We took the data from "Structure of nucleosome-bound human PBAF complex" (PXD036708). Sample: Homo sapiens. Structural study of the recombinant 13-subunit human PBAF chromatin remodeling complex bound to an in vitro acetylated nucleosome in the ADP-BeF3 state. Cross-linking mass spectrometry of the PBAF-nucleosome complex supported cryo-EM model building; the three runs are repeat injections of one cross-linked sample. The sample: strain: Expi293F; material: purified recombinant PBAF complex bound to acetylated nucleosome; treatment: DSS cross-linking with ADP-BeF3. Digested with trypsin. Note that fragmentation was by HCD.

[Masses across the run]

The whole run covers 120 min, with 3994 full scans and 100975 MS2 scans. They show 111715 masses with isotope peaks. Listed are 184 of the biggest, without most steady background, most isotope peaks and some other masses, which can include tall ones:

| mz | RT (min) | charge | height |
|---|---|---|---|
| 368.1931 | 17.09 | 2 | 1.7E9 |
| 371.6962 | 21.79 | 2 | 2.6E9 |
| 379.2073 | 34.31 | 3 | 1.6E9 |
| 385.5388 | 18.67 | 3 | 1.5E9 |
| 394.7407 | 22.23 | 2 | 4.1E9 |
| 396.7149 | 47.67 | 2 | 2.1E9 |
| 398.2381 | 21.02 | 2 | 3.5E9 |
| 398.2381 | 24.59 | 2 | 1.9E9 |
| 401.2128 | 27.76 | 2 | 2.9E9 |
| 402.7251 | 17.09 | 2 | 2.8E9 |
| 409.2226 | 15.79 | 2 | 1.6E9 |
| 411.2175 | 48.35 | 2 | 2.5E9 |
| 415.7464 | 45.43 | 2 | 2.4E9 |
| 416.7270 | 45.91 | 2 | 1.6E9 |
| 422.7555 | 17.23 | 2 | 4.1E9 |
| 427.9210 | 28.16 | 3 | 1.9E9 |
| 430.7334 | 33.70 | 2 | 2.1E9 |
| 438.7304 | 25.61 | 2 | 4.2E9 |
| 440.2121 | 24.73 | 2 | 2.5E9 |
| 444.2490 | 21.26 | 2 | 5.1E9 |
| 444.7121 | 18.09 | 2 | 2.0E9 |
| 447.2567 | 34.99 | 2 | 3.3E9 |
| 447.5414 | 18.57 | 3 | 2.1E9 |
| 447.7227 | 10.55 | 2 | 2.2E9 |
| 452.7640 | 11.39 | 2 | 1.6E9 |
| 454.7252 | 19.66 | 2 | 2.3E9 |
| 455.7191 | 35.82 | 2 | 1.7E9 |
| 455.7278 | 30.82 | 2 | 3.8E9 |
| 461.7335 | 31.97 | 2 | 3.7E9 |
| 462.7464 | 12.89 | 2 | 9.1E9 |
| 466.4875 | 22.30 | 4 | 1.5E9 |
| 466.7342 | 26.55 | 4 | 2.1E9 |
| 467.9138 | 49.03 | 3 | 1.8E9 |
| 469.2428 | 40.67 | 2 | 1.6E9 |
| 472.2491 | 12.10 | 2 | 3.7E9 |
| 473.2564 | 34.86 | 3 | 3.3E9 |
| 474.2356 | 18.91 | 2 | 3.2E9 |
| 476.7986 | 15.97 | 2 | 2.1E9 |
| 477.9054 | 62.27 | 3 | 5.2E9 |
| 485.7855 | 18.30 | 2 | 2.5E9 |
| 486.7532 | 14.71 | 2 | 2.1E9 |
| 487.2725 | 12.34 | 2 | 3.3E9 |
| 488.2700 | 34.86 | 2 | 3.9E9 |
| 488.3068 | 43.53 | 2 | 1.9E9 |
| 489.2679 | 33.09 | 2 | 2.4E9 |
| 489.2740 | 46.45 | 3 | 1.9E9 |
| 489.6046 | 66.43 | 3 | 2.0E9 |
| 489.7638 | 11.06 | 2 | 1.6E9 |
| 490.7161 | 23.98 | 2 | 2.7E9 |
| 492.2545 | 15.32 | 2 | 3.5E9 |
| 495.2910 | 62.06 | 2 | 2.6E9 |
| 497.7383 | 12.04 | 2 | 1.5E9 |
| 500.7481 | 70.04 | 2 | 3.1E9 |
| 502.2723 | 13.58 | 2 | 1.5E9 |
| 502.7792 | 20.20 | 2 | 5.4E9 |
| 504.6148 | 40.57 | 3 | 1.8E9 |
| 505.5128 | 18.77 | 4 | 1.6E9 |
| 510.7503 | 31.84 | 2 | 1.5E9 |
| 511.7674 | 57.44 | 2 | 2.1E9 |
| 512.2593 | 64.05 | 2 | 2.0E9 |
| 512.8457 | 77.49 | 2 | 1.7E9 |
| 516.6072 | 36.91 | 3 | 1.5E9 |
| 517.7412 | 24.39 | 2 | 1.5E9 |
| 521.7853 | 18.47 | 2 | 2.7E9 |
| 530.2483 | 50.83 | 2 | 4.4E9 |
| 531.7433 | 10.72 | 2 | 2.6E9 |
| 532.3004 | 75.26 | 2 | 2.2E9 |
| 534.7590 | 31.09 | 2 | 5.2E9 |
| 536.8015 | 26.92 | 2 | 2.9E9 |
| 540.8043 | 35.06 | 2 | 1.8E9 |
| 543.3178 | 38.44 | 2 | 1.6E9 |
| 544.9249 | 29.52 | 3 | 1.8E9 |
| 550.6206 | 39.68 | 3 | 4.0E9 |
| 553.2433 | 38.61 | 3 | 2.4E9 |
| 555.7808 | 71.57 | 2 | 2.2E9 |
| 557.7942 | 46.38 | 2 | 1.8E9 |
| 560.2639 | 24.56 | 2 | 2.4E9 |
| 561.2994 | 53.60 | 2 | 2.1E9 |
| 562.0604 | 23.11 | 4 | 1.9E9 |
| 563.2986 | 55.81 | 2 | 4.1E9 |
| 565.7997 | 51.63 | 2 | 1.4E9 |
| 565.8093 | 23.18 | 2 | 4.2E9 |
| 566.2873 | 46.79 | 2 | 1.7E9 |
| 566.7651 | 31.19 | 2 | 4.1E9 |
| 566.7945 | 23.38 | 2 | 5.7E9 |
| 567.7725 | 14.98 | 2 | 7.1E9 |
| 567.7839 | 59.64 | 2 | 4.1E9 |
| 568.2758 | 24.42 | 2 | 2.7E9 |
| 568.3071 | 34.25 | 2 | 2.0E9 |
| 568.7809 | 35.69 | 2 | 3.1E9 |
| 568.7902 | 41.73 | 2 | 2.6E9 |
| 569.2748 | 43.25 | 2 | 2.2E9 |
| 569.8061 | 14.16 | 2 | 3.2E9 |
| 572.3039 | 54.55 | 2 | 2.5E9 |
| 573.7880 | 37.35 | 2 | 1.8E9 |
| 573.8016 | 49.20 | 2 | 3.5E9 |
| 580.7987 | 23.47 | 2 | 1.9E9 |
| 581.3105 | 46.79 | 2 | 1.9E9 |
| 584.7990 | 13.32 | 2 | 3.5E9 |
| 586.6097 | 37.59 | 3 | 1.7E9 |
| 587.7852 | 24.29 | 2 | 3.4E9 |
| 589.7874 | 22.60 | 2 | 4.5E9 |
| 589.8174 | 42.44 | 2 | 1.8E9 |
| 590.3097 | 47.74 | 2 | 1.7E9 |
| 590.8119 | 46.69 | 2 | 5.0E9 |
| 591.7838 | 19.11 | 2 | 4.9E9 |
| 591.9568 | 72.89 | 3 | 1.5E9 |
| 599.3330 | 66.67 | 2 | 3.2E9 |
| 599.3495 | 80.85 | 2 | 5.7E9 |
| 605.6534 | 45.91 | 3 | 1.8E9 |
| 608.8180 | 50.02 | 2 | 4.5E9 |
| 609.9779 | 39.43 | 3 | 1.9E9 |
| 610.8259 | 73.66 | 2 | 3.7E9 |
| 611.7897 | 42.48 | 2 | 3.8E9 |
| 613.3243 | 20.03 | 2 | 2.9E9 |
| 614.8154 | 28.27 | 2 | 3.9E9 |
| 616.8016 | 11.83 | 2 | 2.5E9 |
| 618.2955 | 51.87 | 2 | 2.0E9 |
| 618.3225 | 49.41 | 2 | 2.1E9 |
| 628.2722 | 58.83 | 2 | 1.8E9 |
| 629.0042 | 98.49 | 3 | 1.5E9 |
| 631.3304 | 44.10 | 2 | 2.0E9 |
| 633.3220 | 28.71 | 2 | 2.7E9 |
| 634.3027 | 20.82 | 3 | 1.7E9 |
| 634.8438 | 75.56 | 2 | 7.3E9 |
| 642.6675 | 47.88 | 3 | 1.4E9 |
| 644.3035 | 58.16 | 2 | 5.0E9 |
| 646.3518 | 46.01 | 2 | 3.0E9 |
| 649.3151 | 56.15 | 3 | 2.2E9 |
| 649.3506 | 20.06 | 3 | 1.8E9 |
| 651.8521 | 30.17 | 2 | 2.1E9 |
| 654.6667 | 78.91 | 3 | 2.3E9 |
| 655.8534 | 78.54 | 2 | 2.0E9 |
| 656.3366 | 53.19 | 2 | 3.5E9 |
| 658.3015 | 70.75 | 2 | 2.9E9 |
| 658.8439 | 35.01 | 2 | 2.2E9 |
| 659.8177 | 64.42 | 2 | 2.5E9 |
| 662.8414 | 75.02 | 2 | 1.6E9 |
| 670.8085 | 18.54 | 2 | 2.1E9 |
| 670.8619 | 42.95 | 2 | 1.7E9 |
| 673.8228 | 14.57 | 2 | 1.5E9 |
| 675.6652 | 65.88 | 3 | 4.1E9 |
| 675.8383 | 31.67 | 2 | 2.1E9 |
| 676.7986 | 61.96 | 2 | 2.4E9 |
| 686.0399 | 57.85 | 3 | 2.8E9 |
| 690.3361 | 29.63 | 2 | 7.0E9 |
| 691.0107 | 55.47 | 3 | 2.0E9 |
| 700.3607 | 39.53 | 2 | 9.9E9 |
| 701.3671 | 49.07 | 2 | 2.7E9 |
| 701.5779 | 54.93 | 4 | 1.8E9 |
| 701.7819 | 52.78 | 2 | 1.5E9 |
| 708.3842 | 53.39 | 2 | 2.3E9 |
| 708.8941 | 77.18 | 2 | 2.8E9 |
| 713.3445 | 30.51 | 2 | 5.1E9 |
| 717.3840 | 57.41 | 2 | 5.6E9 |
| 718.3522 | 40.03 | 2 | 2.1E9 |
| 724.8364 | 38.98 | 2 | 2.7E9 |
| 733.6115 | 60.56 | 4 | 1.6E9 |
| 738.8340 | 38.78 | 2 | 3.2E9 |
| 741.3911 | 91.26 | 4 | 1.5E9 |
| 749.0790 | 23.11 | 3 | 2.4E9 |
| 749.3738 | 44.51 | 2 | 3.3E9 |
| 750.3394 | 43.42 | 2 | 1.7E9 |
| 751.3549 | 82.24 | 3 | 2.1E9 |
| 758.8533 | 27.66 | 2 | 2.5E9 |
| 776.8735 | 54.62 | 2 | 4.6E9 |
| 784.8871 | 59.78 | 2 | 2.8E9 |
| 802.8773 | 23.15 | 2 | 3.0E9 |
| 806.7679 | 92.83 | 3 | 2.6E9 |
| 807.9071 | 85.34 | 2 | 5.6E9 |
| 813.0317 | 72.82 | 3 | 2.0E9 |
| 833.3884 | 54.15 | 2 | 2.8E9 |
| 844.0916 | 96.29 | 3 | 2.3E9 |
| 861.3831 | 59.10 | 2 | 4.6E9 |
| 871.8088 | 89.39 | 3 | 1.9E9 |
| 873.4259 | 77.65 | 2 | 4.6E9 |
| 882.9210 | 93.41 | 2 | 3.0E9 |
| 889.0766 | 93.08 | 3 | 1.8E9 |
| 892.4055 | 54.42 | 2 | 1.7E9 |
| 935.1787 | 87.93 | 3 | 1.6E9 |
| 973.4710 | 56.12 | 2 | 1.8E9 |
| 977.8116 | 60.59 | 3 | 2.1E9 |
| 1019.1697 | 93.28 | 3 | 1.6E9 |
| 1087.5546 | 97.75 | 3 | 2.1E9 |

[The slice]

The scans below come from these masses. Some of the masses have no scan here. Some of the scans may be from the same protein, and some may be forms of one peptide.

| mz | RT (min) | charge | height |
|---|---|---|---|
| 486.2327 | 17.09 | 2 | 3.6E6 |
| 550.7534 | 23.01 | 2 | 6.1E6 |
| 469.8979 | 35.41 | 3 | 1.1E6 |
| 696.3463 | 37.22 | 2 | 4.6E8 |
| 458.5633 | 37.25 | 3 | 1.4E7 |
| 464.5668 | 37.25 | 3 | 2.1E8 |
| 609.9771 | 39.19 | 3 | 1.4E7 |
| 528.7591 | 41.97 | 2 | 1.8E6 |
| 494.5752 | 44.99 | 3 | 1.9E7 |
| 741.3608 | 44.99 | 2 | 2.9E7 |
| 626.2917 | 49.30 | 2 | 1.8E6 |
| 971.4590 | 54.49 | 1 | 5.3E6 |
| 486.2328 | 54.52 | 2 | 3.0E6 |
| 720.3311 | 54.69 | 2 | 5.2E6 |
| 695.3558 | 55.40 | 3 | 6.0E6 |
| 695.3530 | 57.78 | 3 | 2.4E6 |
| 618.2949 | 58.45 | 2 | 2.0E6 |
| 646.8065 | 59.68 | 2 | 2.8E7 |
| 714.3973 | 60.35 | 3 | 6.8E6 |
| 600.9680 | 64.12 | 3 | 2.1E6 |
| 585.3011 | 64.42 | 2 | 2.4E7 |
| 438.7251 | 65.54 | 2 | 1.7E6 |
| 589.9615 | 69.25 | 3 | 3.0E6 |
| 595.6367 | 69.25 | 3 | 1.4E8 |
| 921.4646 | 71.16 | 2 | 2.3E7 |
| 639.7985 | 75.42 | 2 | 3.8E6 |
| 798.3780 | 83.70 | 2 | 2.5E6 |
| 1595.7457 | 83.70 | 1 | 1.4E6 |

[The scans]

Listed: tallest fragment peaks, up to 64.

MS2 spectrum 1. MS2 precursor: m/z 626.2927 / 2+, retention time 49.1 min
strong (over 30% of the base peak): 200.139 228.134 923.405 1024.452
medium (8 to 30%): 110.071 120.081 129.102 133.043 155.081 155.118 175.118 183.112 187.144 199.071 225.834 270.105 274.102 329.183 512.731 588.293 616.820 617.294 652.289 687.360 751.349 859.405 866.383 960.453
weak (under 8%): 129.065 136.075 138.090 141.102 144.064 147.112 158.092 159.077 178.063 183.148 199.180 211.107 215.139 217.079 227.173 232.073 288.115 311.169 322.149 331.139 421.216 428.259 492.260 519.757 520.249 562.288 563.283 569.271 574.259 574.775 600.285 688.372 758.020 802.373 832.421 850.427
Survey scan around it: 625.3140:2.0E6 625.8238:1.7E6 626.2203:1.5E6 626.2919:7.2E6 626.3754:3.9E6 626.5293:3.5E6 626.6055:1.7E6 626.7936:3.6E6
Fragment matches: 133.043 immonium C(cam) | 158.092 y1-NH3 | 159.077 internal-TG | 175.118 y1 | 187.144 internal-LT-CO | 200.139 a2 | 211.107 b2-NH3 | 215.139 internal-LT | 228.134 b2 | 232.073 internal-C[Carbamidomethyl]A | 274.102 internal-TGD | 311.169 b3-H2O | 329.183 b3 | 428.259 y4-CH4SO | 492.260 y4 | 512.731 y9 2+ | 569.271 y10 2+ | 588.293 y5-CH4SO | 652.289 y5 | 687.360 y6-CH4SO | 859.405 y8-CH4SO | 866.383 y7 | 923.405 y8 | 960.453 y9-CH4SO | 1024.452 y9
Sequences that fit: {"NLTGDVC[Carbamidomethyl]AVM[Oxidation]R": "firm"}

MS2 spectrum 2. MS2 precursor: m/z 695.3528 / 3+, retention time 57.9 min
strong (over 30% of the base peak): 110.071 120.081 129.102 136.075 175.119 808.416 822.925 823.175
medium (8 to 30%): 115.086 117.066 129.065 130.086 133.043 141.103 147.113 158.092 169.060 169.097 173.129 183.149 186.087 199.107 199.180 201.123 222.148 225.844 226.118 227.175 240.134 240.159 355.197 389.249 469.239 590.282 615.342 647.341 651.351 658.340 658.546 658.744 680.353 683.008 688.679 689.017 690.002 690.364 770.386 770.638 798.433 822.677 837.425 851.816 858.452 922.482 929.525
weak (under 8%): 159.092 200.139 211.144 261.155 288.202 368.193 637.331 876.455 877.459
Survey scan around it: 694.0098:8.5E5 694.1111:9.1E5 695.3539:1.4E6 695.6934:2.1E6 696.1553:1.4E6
Fragment matches: 117.066 a1 | 120.081 immonium F | 129.102 y1-H2O | 130.086 y1-NH3 | 147.113 y1 | 240.134 internal-PAA | 261.155 y2 | 355.197 internal-PEK | 368.193 internal-PAAQ | 389.249 y3 | 469.239 b4 | 615.342 y5 | 637.331 b6 | 647.341 y17 3+ | 808.416 y14 2+ | 858.452 y7-H2O | 876.455 y7 | 877.459 y7 isotope
Sequences that fit: {"[Carbamidomethyl]-SPQVPAAQQMLNFPEKNK": "tentative"}

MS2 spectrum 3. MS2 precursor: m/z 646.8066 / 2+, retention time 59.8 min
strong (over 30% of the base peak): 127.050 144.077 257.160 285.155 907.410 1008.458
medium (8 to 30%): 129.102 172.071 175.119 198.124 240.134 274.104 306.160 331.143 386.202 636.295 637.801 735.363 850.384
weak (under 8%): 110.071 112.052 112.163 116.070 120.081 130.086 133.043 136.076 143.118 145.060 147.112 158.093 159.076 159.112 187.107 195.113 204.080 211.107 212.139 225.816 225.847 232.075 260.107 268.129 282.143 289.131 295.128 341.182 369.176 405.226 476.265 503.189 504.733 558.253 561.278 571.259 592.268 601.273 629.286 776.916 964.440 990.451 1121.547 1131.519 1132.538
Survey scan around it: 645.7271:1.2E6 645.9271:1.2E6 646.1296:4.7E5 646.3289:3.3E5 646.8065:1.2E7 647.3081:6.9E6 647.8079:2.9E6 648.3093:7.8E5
Fragment matches: 133.043 immonium C(cam) | 144.077 a1 | 158.093 y1-NH3 | 159.076 internal-TG | 172.071 b1 | 175.119 y1 | 204.080 internal-C[Carbamidomethyl]A-CO | 232.075 internal-C[Carbamidomethyl]A | 257.160 a2 | 260.107 internal-VC[Carbamidomethyl] | 268.129 b2-NH3 | 274.104 internal-TGD | 285.155 b2 | 289.131 y2-NH3 | 306.160 y2 | 331.143 internal-VC[Carbamidomethyl]A | 369.176 b3-NH3 | 386.202 b3 | 405.226 y3 | 476.265 y4 | 504.733 y9 2+ | 558.253 b5 | 561.278 y10 2+ | 636.295 y5 | 637.801 precursor-H2O 2+ | 735.363 y6 | 850.384 y7 | 907.410 y8 | 990.451 y9-H2O | 1008.458 y9 | 1121.547 y10
Sequences that fit: {"[Carbamidomethyl]-NLTGDVC[Carbamidomethyl]AVMR": "fair"}

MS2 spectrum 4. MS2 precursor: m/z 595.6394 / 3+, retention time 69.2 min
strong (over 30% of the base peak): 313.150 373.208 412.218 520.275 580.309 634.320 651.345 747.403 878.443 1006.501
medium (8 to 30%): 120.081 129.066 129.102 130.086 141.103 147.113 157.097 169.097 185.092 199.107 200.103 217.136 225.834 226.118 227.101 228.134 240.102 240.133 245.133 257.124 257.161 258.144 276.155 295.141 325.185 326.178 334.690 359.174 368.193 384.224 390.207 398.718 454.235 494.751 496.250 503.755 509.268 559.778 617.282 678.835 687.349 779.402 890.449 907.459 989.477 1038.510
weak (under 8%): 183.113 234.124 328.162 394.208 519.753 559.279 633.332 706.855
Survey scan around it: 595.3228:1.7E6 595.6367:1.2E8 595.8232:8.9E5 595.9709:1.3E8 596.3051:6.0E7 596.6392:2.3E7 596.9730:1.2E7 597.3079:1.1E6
Fragment matches: 120.081 immonium F | 129.102 y1-H2O | 130.086 y1-NH3 | 141.103 internal-PA-CO | 147.113 y1 | 157.097 a2 | 169.097 internal-PA | 185.092 b2 | 199.107 internal-PE-CO | 200.103 internal-AQ | 217.136 internal-ML-CO | 226.118 internal-PQ | 227.101 internal-PE | 228.134 internal-QV | 240.133 internal-PAA | 245.133 internal-ML | 257.124 internal-QQ | 258.144 y2-H2O | 276.155 y2 | 295.141 b3-H2O | 313.150 b3 | 325.185 internal-PQV | 328.162 internal-AQQ | 359.174 internal-MLN | 368.193 internal-PAAQ | 373.208 y3 | 384.224 a4 | 394.208 b4-H2O | 412.218 b4 | 494.751 y8-H2O 2+ | 496.250 internal-PAAQQ | 503.755 y8 2+ | 509.268 b5 | 520.275 y4 | 580.309 b6 | 633.332 b7-H2O | 634.320 y5 | 651.345 b7 | 678.835 y12-NH3 2+ | 687.349 y12 2+ | 747.403 y6 | 779.402 b8 | 878.443 y7 | 907.459 b9 | 989.477 y8-NH3 | 1006.501 y8 | 1038.510 b10
Sequences that fit: {"SPQVPAAQQMLNFPEK": "fair", "PSQVPAAQQMLNFPEK": "speculative"}

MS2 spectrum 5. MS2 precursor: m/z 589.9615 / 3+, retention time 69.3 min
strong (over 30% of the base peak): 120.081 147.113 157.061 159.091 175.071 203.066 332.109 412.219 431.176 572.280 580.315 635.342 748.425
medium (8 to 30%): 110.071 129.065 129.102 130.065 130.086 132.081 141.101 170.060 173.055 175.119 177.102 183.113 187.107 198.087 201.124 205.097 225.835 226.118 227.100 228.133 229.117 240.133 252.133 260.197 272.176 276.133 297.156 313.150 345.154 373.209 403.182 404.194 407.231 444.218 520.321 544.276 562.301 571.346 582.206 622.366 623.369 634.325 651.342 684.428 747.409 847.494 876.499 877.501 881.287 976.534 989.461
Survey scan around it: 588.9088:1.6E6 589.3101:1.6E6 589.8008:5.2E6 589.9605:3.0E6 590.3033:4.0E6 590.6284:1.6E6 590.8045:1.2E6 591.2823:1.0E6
Fragment matches: 120.081 immonium F | 129.102 y1-H2O | 130.086 y1-NH3 | 147.113 y1 | 187.107 y3 2+ | 240.133 internal-PAA | 252.133 y4-NH3 2+ | 313.150 b3 | 373.209 y3 | 412.219 b4 | 562.301 b6-H2O | 580.315 b6 | 634.325 y5 | 651.342 b7 | 747.409 y6 | 989.461 y8-NH3
Sequences that fit: {"SPQVPAAQ[Ammonia-loss]QMLNFPEK": "speculative", "SPQVPAAQQ[Ammonia-loss]MLNFPEK": "speculative"}

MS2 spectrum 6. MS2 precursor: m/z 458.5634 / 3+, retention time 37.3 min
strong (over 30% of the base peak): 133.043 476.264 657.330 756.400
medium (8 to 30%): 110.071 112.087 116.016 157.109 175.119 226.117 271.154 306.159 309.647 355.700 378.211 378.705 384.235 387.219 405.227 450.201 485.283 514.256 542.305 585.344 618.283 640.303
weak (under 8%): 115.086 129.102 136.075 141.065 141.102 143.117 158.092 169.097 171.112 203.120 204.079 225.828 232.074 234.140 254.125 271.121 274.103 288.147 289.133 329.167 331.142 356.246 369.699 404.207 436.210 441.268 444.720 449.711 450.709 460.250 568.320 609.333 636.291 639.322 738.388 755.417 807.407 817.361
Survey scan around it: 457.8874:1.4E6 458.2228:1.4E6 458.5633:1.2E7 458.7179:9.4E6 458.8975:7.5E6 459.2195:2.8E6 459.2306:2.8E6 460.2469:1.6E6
Fragment matches: -
Sequences that fit: unidentified

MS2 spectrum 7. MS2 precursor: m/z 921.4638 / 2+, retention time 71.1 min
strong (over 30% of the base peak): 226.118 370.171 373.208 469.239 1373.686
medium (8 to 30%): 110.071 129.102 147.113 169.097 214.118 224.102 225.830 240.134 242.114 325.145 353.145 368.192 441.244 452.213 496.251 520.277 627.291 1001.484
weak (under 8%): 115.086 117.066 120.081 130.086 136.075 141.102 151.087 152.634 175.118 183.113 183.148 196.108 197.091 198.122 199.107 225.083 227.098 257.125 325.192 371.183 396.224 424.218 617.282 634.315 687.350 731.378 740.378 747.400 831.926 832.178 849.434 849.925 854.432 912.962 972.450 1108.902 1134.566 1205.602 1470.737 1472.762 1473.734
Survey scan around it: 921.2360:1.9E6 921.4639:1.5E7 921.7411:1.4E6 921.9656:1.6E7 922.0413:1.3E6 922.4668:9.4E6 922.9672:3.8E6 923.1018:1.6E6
Fragment matches: 117.066 a1 | 120.081 immonium F | 129.102 y1-H2O | 130.086 y1-NH3 | 141.102 internal-PA-CO | 147.113 y1 | 169.097 internal-PA | 198.122 internal-PQ-CO | 214.118 a2 | 224.102 b2-H2O | 226.118 internal-PQ | 240.134 internal-PAA | 242.114 b2 | 257.125 internal-QQ | 353.145 b3-NH3 | 368.192 internal-PAAQ | 370.171 b3 | 373.208 y3 | 396.224 internal-QVPA | 441.244 a4 | 452.213 b4-NH3 | 469.239 b4 | 496.251 internal-PAAQQ | 520.277 y4 | 617.282 y5-NH3 | 627.291 internal-PAAQQM | 634.315 y5 | 687.350 y12 2+ | 747.400 y6 | 849.434 y15 2+ | 912.962 precursor-NH3 2+ | 1134.566 y9 | 1205.602 y10 | 1373.686 y12 | 1472.762 y13
Sequences that fit: {"[Carbamidomethyl]-SPQVPAAQQMLNFPEK": "fair"}

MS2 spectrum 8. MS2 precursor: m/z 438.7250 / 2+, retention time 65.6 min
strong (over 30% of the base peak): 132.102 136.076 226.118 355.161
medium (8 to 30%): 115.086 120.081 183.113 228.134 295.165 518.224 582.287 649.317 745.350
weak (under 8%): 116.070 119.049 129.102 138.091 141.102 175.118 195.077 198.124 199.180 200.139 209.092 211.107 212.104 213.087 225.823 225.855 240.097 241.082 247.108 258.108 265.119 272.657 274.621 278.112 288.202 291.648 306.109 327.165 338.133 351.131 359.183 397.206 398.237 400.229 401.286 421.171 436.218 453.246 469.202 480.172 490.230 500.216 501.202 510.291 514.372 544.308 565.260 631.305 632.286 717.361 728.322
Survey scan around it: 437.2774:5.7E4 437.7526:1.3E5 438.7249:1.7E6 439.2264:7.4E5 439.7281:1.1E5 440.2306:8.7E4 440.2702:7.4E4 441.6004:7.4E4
Fragment matches: 132.102 y1 | 136.076 immonium Y | 198.124 internal-PQ-CO | 200.139 a2 | 211.107 b2-NH3 | 212.104 internal-NP | 226.118 internal-PQ | 228.134 b2 | 240.097 internal-QE-H2O | 258.108 internal-QE | 295.165 y2 | 355.161 internal-PQE | 421.171 internal-QEY | 436.218 b4-NH3 | 453.246 b4 | 469.202 internal-NPQE | 518.224 internal-PQEY | 565.260 b5-NH3 | 582.287 b5 | 631.305 y5-H2O | 632.286 y5-NH3 | 649.317 y5 | 728.322 b6-NH3 | 745.350 b6
Sequences that fit: {"LNPQEYL": "good"}

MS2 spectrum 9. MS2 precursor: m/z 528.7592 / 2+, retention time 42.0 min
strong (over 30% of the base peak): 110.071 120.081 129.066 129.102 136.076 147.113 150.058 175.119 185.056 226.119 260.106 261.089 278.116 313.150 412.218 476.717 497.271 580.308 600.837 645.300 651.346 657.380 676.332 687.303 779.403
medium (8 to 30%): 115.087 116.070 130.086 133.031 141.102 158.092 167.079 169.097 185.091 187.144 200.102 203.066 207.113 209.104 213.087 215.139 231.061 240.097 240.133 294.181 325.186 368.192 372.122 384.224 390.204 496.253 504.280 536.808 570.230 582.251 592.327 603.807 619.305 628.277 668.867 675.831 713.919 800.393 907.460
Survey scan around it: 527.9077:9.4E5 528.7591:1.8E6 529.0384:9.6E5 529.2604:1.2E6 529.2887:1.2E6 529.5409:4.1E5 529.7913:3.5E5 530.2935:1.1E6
Fragment matches: 150.058 y1 | 167.079 b2-H2O | 185.091 b2 | 240.133 internal-PAA | 260.106 y2-H2O | 261.089 y2-NH3 | 278.116 y2 | 313.150 b3 | 325.186 internal-PQV | 368.192 internal-PAAQ | 384.224 a4 | 412.218 b4 | 496.253 internal-PAAQQ | 580.308 b6 | 628.277 y6-NH3 | 645.300 y6 | 651.346 b7 | 779.403 b8 | 907.460 b9
Sequences that fit: {"SPQVPAAQQM": "firm"}

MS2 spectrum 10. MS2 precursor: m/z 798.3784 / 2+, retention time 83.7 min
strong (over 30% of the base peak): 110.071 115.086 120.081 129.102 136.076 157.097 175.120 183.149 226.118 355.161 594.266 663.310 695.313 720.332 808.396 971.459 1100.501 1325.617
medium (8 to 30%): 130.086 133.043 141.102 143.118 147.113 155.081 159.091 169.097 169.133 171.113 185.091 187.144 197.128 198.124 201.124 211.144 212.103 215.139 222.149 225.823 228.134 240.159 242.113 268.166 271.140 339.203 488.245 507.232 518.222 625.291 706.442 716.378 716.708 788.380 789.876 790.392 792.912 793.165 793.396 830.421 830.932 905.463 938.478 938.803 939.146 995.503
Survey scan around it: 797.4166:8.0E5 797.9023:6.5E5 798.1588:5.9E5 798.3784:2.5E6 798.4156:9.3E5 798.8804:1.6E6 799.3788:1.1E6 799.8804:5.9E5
Fragment matches: 129.102 a1 | 133.043 immonium C(cam) | 136.076 immonium Y | 157.097 b1 | 175.120 y1 | 187.144 internal-LT-CO | 197.128 internal-LT-H2O | 198.124 internal-PQ-CO | 212.103 internal-NP | 215.139 internal-LT | 226.118 internal-PQ | 271.140 b2 | 355.161 internal-PQE | 507.232 y4 | 518.222 internal-PQEY | 594.266 y5 | 625.291 b5 | 663.310 y11 2+ | 695.313 y6 | 720.332 y12 2+ | 790.392 y7-H2O | 808.396 y7 | 971.459 y8 | 1100.501 y9 | 1325.617 y11
Sequences that fit: {"[Carbamyl]-LNPQEYLTSTAC[Carbamidomethyl]R": "good"}

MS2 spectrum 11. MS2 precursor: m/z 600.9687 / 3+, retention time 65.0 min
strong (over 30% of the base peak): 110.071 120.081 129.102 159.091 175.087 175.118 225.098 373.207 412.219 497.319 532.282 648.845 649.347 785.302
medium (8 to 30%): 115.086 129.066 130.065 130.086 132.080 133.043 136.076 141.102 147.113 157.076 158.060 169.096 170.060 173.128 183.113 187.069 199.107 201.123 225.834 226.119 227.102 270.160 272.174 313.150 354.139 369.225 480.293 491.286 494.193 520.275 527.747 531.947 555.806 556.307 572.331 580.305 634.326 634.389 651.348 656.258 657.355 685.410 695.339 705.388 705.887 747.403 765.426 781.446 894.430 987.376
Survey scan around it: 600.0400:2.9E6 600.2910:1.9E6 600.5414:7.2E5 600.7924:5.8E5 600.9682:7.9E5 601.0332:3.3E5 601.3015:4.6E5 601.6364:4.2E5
Relative to scan 9, this peptide measures about 744.38 Da heavier. The peaks in common include scan 9's b3, b4, b6 and b7. Moved by the same mass: scan 9's y1 to 894.430 (y7 here).
Fragment matches: 120.081 immonium F | 129.102 y1-H2O | 130.086 y1-NH3 | 147.113 y1 | 313.150 b3 | 373.207 y3 | 412.219 b4 | 520.275 y4 | 580.305 b6 | 634.326 y5 | 651.348 b7 | 695.339 y12 2+ | 747.403 y6 | 894.430 y7
Sequences that fit: {"SPQVPAAQQM[Oxidation]LNFPEK": "firm"}

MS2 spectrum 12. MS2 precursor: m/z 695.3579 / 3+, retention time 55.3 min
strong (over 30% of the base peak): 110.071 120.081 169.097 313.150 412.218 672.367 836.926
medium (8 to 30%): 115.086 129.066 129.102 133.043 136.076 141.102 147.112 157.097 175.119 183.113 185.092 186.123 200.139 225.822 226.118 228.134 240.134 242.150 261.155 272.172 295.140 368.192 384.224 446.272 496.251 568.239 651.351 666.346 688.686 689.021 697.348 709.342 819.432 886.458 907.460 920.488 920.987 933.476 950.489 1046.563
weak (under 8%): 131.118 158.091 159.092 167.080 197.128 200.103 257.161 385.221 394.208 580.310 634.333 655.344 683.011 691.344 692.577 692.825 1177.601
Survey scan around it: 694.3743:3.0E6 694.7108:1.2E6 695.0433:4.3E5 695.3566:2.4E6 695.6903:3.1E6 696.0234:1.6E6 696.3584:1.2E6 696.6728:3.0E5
Against scan 9, the neutral mass is about 1027.55 Da heavier. The peaks in common include scan 9's b2, b3, b4, b6, b7 and b9. Shifted by that mass: that scan's y1 to 1177.601 (y9 here).
Fragment matches: 120.081 immonium F | 129.102 y1-H2O | 141.102 internal-PA-CO | 147.112 y1 | 157.097 a2 | 167.080 b2-H2O | 169.097 internal-PA | 185.092 b2 | 197.128 internal-VP | 200.103 internal-AQ | 200.139 internal-QV-CO | 226.118 internal-PQ | 228.134 internal-QV | 240.134 internal-PAA | 261.155 y2 | 295.140 b3-H2O | 313.150 b3 | 368.192 internal-PAAQ | 384.224 a4 | 394.208 b4-H2O | 412.218 b4 | 446.272 y3 | 496.251 internal-PAAQQ | 580.310 b6 | 651.351 b7 | 655.344 y5-NH3 | 666.346 y17 3+ | 672.367 y5 | 819.432 y6 | 836.926 y14 2+ | 886.458 y15 2+ | 907.460 b9 | 933.476 y7 | 950.489 y16 2+ | 1046.563 y8 | 1177.601 y9
Sequences that fit: {"SPQVPAAQQMLNFPEK[Carbamidomethyl]NK": "good"}

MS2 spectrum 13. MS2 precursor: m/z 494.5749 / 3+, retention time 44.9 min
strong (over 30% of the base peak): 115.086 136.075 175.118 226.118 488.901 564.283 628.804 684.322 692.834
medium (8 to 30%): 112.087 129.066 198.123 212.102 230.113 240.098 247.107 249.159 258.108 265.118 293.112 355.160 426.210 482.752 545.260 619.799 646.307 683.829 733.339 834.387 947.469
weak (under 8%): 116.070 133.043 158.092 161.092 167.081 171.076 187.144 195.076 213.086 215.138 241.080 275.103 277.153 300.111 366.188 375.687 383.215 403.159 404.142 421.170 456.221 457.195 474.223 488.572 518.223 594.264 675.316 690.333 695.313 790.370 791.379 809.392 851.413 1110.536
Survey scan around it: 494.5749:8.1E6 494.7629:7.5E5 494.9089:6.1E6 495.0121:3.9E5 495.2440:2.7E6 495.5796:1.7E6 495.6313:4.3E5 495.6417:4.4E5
Fragment matches: 112.087 immonium R-NH3 | 133.043 immonium C(cam) | 136.075 immonium Y | 158.092 y1-NH3 | 175.118 y1 | 187.144 internal-LT-CO | 198.123 a2 | 215.138 internal-LT | 226.118 b2 | 230.113 internal-QE-CO | 240.098 internal-QE-H2O | 249.159 internal-YL-CO | 258.108 internal-QE | 265.118 internal-EY-CO | 275.103 internal-EY-H2O | 277.153 internal-YL | 293.112 internal-EY | 355.160 b3 | 375.687 y6 2+ | 403.159 internal-QEY-H2O | 421.170 internal-QEY | 426.210 y7 2+ | 474.223 y3-NH3 | 482.752 y8 2+ | 488.572 precursor-H2O 3+ | 488.901 precursor-NH3 3+ | 518.223 b4 | 545.260 y4-NH3 | 564.283 y9 2+ | 619.799 y10-H2O 2+ | 628.804 y10 2+ | 646.307 y5-NH3 | 683.829 y11-H2O 2+ | 684.322 y11-NH3 2+ | 692.834 y11 2+ | 733.339 y6-NH3 | 834.387 y7-NH3 | 851.413 y7 | 947.469 y8-NH3 | 1110.536 y9-NH3
Sequences that fit: {"PQEYLTSTAC[Carbamidomethyl]RR": "firm"}

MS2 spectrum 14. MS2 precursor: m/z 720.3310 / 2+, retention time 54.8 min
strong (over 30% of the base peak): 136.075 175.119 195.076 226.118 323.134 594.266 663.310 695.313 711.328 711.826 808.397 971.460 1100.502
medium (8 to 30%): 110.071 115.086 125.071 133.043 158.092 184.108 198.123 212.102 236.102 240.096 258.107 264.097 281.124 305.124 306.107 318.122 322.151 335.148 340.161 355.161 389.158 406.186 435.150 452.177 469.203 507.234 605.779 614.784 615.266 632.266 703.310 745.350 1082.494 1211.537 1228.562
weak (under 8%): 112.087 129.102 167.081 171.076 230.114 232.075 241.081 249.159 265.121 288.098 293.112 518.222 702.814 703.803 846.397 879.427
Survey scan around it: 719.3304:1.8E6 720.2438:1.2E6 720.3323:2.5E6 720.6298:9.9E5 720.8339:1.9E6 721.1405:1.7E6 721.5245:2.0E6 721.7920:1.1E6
Relative to scan 10, the neutral mass is about 156.09 Da lighter. Shared peaks include that scan's y1, y4, y5, y6, y7, y8, y9 and y11 2+. Shifted by that mass: that scan's b5 to 469.203 (b4 here).
Fragment matches: 112.087 immonium R-NH3 | 133.043 immonium C(cam) | 136.075 immonium Y | 158.092 y1-NH3 | 175.119 y1 | 184.108 a2 | 195.076 b2-NH3 | 198.123 internal-PQ-CO | 212.102 b2 | 226.118 internal-PQ | 230.114 internal-QE-CO | 232.075 internal-AC[Carbamidomethyl] | 240.096 internal-QE-H2O | 258.107 internal-QE | 293.112 internal-EY | 318.122 y2-NH3 | 322.151 b3-H2O | 323.134 b3-NH3 | 335.148 y2 | 340.161 b3 | 355.161 internal-PQE | 389.158 y3-NH3 | 406.186 y3 | 452.177 b4-NH3 | 469.203 b4 | 507.234 y4 | 518.222 internal-PQEY | 594.266 y5 | 605.779 y10-H2O 2+ | 614.784 y10 2+ | 632.266 b5 | 663.310 y11 2+ | 695.313 y6 | 711.328 precursor-H2O 2+ | 711.826 precursor-H2O 2+ isotope | 745.350 b6 | 808.397 y7 | 846.397 b7 | 971.460 y8 | 1082.494 y9-H2O | 1100.502 y9 | 1211.537 y10-NH3 | 1228.562 y10
Sequences that fit: {"NPQEYLTSTAC[Carbamidomethyl]R": "firm"}

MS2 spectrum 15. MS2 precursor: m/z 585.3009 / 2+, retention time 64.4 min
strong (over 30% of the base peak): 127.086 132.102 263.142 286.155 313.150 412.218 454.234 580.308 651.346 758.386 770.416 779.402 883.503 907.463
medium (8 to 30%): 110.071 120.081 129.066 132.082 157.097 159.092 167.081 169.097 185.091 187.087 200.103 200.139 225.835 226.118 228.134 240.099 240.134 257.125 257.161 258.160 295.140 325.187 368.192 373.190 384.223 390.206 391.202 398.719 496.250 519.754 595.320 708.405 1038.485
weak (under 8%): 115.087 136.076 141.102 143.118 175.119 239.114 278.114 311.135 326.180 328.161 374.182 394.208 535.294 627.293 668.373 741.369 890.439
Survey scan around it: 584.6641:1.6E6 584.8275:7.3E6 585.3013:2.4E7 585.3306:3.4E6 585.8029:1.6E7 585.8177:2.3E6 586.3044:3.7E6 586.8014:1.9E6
Compared with scan 9, this peptide measures about 113.08 Da heavier. Recurring here: scan 9's b2, b3, b4, b6, b7, b8 and b9. Shifted by that mass: that scan's y1 to 263.142 (y2 here), y2 to 391.202 (y3 here), y6 to 758.386 (y7 here).
Fragment matches: 132.102 y1 | 141.102 internal-PA-CO | 157.097 a2 | 167.081 b2-H2O | 169.097 internal-PA | 185.091 b2 | 200.103 internal-AQ | 200.139 internal-QV-CO | 226.118 internal-PQ | 228.134 internal-QV | 240.134 internal-PAA | 257.125 internal-QQ | 263.142 y2 | 295.140 b3-H2O | 313.150 b3 | 325.187 internal-PQV | 328.161 internal-AQQ | 368.192 internal-PAAQ | 373.190 y3-H2O | 384.223 a4 | 391.202 y3 | 394.208 b4-H2O | 412.218 b4 | 496.250 internal-PAAQQ | 580.308 b6 | 627.293 internal-PAAQQM | 651.346 b7 | 758.386 y7 | 779.402 b8 | 890.439 b9-NH3 | 907.463 b9
Sequences that fit: {"SPQVPAAQQML": "firm"}

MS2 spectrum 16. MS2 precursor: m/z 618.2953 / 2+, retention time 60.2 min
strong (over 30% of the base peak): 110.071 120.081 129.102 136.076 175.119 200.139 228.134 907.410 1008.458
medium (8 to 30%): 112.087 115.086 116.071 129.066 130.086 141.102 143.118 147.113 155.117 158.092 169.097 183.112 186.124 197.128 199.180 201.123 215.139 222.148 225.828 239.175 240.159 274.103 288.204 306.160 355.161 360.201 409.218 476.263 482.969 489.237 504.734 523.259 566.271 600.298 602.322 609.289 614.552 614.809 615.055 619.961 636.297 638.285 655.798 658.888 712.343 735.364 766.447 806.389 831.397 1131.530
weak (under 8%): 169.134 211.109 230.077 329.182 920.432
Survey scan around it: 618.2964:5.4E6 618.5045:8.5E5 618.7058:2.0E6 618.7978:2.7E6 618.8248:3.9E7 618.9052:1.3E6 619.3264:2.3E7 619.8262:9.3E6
Relative to scan 1, this peptide measures about 15.99 Da lighter. The peaks in common include scan 1's b2, b3 and y1. Moved by the same mass, divided by the ion's charge: scan 1's y4 to 476.263, y5 to 636.297, y8 to 907.410, y9 to 1008.458, y9 2+ to 504.734.
Fragment matches: 112.087 immonium R-NH3 | 158.092 y1-NH3 | 175.119 y1 | 200.139 a2 | 211.109 b2-NH3 | 228.134 b2 | 274.103 internal-TGD | 306.160 y2 | 329.182 b3 | 476.263 y4 | 504.734 y9 2+ | 600.298 b6 | 609.289 precursor-H2O 2+ | 636.297 y5 | 735.364 y6 | 907.410 y8 | 1008.458 y9
Sequences that fit: {"NLTGDVC[Carbamidomethyl]AVMR": "firm"}

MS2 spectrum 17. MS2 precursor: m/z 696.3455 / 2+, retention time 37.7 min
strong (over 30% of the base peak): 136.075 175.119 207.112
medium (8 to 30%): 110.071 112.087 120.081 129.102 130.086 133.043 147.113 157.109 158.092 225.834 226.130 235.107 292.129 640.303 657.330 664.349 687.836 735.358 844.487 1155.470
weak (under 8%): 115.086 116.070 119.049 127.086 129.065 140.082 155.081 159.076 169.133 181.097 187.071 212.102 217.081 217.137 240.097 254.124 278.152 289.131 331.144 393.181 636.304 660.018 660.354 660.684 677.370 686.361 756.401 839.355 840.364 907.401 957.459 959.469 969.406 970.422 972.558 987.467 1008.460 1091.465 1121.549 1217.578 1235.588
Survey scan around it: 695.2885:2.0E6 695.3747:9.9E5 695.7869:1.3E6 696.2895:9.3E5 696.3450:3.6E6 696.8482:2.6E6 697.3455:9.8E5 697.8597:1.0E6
Against scan 16, this peptide measures about 156.10 Da heavier. The peaks in common include scan 16's y1, y6 and y9. Shifted by that mass: that scan's b6 to 756.401 (b7 here).
Fragment matches: 112.087 immonium R-NH3 | 133.043 immonium C(cam) | 157.109 y1-H2O | 158.092 y1-NH3 | 175.119 y1 | 254.124 b2-NH3 | 289.131 y2-NH3 | 331.144 internal-VC[Carbamidomethyl]A | 640.303 b6-NH3 | 657.330 b6 | 687.836 precursor-NH3 2+ | 735.358 y6 | 756.401 b7 | 959.469 a9 | 987.467 b9 | 1008.460 y9 | 1121.549 y10 | 1217.578 b11 | 1235.588 y11
Sequences that fit: {"RNLTGDVC[Carbamidomethyl]AVMR": "firm"}

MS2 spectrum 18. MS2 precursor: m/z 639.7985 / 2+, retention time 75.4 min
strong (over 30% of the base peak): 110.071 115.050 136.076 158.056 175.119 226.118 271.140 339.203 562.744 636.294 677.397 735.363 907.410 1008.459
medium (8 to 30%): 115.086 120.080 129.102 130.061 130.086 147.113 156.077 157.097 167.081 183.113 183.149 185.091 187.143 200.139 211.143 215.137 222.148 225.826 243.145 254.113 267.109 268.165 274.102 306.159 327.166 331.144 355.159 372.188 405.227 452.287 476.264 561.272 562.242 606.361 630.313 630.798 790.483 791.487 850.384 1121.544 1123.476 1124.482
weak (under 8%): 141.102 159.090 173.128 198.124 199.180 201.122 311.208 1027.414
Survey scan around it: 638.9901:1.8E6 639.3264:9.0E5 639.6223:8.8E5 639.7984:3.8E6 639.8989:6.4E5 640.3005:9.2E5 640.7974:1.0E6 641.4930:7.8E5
Compared with scan 16, this peptide measures about 43.01 Da heavier. Shared peaks include scan 16's y1, y2, y4, y5, y6, y8 and y9. Moved by the same mass: scan 16's b2 to 271.140, b3 to 372.188.
Fragment matches: 130.061 a1 | 158.056 b1 | 175.119 y1 | 187.143 internal-LT-CO | 215.137 internal-LT | 243.145 a2 | 254.113 b2-NH3 | 271.140 b2 | 274.102 internal-TGD | 306.159 y2 | 331.144 internal-VC[Carbamidomethyl]A | 355.159 b3-NH3 | 372.188 b3 | 405.227 y3 | 476.264 y4 | 561.272 y10 2+ | 630.798 precursor-H2O 2+ | 636.294 y5 | 735.363 y6 | 850.384 y7 | 907.410 y8 | 1008.459 y9 | 1121.544 y10
Sequences that fit: {"[Carbamyl]-NLTGDVC[Carbamidomethyl]AVMR": "good"}

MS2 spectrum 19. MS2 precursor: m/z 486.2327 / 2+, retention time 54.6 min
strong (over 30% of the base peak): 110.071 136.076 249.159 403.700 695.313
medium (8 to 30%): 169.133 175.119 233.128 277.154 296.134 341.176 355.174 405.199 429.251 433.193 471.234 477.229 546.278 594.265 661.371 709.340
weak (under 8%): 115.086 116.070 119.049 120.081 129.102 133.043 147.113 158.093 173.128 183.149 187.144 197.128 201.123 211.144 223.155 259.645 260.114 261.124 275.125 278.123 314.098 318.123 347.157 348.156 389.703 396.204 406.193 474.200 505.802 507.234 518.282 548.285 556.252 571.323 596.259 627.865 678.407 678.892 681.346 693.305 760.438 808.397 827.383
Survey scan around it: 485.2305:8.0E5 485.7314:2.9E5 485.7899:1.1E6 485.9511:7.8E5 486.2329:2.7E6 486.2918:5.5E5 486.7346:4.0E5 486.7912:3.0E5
Relative to scan 14, this peptide measures about 468.20 Da lighter. Shared peaks include that scan's y1, y4, y5, y6 and y7. Moved by the same mass: scan 14's b6 to 277.154 (b2 here).
Fragment matches: 133.043 immonium C(cam) | 136.076 immonium Y | 158.093 y1-NH3 | 175.119 y1 | 249.159 a2 | 277.154 b2 | 318.123 y2-NH3 | 348.156 y6 2+ | 477.229 precursor-H2O 2+ | 507.234 y4 | 594.265 y5 | 695.313 y6 | 808.397 y7
Sequences that fit: {"YLTSTAC[Carbamidomethyl]R": "firm"}

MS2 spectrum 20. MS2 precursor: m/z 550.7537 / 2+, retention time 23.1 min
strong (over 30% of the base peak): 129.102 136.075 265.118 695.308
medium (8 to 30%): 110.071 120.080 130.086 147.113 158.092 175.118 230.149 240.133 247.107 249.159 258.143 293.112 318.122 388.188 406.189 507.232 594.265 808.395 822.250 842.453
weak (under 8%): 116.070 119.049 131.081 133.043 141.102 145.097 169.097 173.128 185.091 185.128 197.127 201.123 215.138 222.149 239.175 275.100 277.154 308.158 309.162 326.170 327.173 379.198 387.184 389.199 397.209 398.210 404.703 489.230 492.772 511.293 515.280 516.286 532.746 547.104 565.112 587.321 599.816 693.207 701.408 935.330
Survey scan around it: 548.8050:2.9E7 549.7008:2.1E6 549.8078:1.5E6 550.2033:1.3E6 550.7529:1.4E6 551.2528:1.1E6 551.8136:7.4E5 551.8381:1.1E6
Relative to scan 19, the neutral mass is about 129.04 Da heavier. Recurring here: that scan's y1, y4, y5, y6 and y7.
Fragment matches: 133.043 immonium C(cam) | 136.075 immonium Y | 158.092 y1-NH3 | 175.118 y1 | 197.127 internal-LT-H2O | 215.138 internal-LT | 249.159 internal-YL-CO | 265.118 a2 | 275.100 b2-H2O | 277.154 internal-YL | 293.112 b2 | 318.122 y2-NH3 | 388.188 b3-H2O | 404.703 y7 2+ | 406.189 y3 | 489.230 b4-H2O | 507.232 y4 | 594.265 y5 | 695.308 y6 | 808.395 y7
Sequences that fit: {"EYLTSTAC[Carbamidomethyl]R": "firm"}

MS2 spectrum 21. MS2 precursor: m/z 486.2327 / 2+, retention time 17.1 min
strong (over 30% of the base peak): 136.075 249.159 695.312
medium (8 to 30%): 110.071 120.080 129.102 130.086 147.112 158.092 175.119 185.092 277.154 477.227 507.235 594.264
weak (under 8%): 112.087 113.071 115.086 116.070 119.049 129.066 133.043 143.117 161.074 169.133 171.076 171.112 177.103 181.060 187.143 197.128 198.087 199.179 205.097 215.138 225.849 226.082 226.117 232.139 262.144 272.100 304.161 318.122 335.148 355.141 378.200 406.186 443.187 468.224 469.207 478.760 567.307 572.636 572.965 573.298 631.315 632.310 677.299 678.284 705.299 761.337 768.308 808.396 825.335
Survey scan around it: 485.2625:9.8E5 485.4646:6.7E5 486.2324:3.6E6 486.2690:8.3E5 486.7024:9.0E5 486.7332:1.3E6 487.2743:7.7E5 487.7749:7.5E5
Same precursor as scan 19, but 37 min earlier. Shared peaks include that scan's b2, y1, y4, y5, y6 and y7.
Fragment matches: 112.087 immonium R-NH3 | 133.043 immonium C(cam) | 136.075 immonium Y | 158.092 y1-NH3 | 175.119 y1 | 187.143 internal-LT-CO | 197.128 internal-LT-H2O | 215.138 internal-LT | 249.159 a2 | 277.154 b2 | 318.122 y2-NH3 | 335.148 y2 | 378.200 b3 | 406.186 y3 | 477.227 precursor-H2O 2+ | 507.235 y4 | 594.264 y5 | 677.299 y6-H2O | 678.284 y6-NH3 | 695.312 y6 | 808.396 y7
Sequences that fit: {"YLTSTAC[Carbamidomethyl]R": "firm"}

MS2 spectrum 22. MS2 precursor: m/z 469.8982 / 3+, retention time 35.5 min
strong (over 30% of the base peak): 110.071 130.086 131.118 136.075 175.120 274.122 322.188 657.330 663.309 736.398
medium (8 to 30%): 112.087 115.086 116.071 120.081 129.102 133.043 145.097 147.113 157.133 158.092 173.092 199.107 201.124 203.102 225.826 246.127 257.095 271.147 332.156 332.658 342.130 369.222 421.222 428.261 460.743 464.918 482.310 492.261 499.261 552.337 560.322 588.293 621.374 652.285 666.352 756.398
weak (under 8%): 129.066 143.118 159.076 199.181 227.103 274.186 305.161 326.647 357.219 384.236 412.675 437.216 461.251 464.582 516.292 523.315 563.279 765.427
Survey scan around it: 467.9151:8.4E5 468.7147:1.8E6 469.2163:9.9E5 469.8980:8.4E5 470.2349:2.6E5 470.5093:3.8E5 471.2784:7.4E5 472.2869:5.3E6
Against scan 17, this peptide measures about 16.00 Da heavier. Recurring here: scan 17's b6, b7 and y1.
Fragment matches: 112.087 immonium R-NH3 | 133.043 immonium C(cam) | 158.092 y1-NH3 | 175.120 y1 | 271.147 b2 | 326.647 y5 2+ | 384.236 b3 | 421.222 y3 | 428.261 y4-CH4SO | 492.261 y4 | 588.293 y5-CH4SO | 652.285 y5 | 657.330 b6 | 756.398 b7
Sequences that fit: {"RNLTGDVC[Carbamidomethyl]AVM[Oxidation]R": "firm"}

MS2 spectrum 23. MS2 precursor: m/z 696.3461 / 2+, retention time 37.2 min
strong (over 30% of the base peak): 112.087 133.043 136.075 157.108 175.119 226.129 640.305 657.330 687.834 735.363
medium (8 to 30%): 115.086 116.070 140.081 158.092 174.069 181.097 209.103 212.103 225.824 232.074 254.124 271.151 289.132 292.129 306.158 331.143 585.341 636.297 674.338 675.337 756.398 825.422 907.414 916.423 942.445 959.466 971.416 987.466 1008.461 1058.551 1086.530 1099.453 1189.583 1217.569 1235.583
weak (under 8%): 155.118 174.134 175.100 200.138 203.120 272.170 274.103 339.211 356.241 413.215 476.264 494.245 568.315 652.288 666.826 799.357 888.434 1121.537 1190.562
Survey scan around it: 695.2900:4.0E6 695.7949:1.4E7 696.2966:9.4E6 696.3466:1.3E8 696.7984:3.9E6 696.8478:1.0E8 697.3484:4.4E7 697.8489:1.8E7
Same precursor as scan 17. The peaks in common include that scan's b7, b9, b11, y1, y6, y9, y10 and y11.
Fragment matches: 112.087 immonium R-NH3 | 133.043 immonium C(cam) | 157.108 y1-H2O | 158.092 y1-NH3 | 175.119 y1 | 232.074 internal-C[Carbamidomethyl]A | 254.124 b2-NH3 | 271.151 b2 | 274.103 internal-TGD | 289.132 y2-NH3 | 306.158 y2 | 331.143 internal-VC[Carbamidomethyl]A | 356.241 a3 | 476.264 y4 | 494.245 b9 2+ | 636.297 y5 | 640.305 b6-NH3 | 657.330 b6 | 687.834 precursor-NH3 2+ | 735.363 y6 | 756.398 b7 | 888.434 a8 | 907.414 y8 | 916.423 b8 | 959.466 a9 | 987.466 b9 | 1008.461 y9 | 1086.530 b10 | 1121.537 y10 | 1189.583 a11 | 1217.569 b11 | 1235.583 y11
Sequences that fit: {"RNLTGDVC[Carbamidomethyl]AVMR": "firm"}

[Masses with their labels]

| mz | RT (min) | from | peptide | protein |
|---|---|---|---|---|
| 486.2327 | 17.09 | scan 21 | YLTSTAC[Carbamidomethyl]R | SMARCC1 (or a close relative) |
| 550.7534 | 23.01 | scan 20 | EYLTSTAC[Carbamidomethyl]R | SMARCC1 (or a close relative) |
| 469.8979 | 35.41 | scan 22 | RNLTGDVC[Carbamidomethyl]AVM[Oxidation]R | SMARCC1 |
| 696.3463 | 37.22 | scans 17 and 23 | RNLTGDVC[Carbamidomethyl]AVMR | SMARCC1 |
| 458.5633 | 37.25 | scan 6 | unlabelled | - |
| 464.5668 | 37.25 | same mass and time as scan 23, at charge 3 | RNLTGDVC[Carbamidomethyl]AVMR | SMARCC1 |
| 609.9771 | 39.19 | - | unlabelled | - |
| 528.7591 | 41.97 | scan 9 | SPQVPAAQQM | SMARCC1 |
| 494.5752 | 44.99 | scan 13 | PQEYLTSTAC[Carbamidomethyl]RR | SMARCC1 (or a close relative) |
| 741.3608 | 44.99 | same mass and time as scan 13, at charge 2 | PQEYLTSTAC[Carbamidomethyl]RR | SMARCC1 (or a close relative) |
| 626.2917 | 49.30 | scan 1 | NLTGDVC[Carbamidomethyl]AVM[Oxidation]R | SMARCC1 |
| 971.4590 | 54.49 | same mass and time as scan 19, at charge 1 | YLTSTAC[Carbamidomethyl]R | SMARCC1 (or a close relative) |
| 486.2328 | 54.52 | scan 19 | YLTSTAC[Carbamidomethyl]R | SMARCC1 (or a close relative) |
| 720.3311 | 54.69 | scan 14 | NPQEYLTSTAC[Carbamidomethyl]R | SMARCC1 (or a close relative) |
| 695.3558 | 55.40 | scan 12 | SPQVPAAQQMLNFPEK[Carbamidomethyl]NK | SMARCC1 |
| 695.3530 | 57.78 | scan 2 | [Carbamidomethyl]-SPQVPAAQQMLNFPEKNK (only a guess) | SMARCC1, if the peptide is right |
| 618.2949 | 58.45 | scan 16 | NLTGDVC[Carbamidomethyl]AVMR | SMARCC1 |
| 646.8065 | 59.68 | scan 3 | [Carbamidomethyl]-NLTGDVC[Carbamidomethyl]AVMR (uncertain) | SMARCC1, if the peptide is right |
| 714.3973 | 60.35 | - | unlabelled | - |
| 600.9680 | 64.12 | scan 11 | SPQVPAAQQM[Oxidation]LNFPEK | SMARCC1 |
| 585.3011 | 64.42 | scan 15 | SPQVPAAQQML | SMARCC1 |
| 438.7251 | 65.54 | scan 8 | LNPQEYL | SMARCC1 (or a close relative) |
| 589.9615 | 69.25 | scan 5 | SPQVPAAQ[Ammonia-loss]QMLNFPEK (only a guess) | SMARCC1, if the peptide is right |
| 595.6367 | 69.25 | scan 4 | SPQVPAAQQMLNFPEK (uncertain) | SMARCC1, if the peptide is right |
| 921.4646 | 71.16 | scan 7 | [Carbamidomethyl]-SPQVPAAQQMLNFPEK (uncertain) | SMARCC1, if the peptide is right |
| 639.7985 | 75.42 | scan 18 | [Carbamyl]-NLTGDVC[Carbamidomethyl]AVMR | SMARCC1 |
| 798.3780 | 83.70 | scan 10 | [Carbamyl]-LNPQEYLTSTAC[Carbamidomethyl]R | SMARCC1 (or a close relative) |
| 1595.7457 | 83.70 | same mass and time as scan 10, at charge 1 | [Carbamyl]-LNPQEYLTSTAC[Carbamidomethyl]R | SMARCC1 (or a close relative) |

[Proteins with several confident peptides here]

- Scans 1, 8, 9, 10, 11, 12, 13, 14, 15, 16, 17, 18, 19, 20, 21, 22 and 23: 12 peptides of SWI/SNF complex subunit SMARCC1 (SMARCC1, Q92922). These scans cover residues 500-524 and 573-590 of its 1105 residues. 6 of the peptides could also come from a close relative. Scans 2, 3, 4, 5 and 7 may belong here too.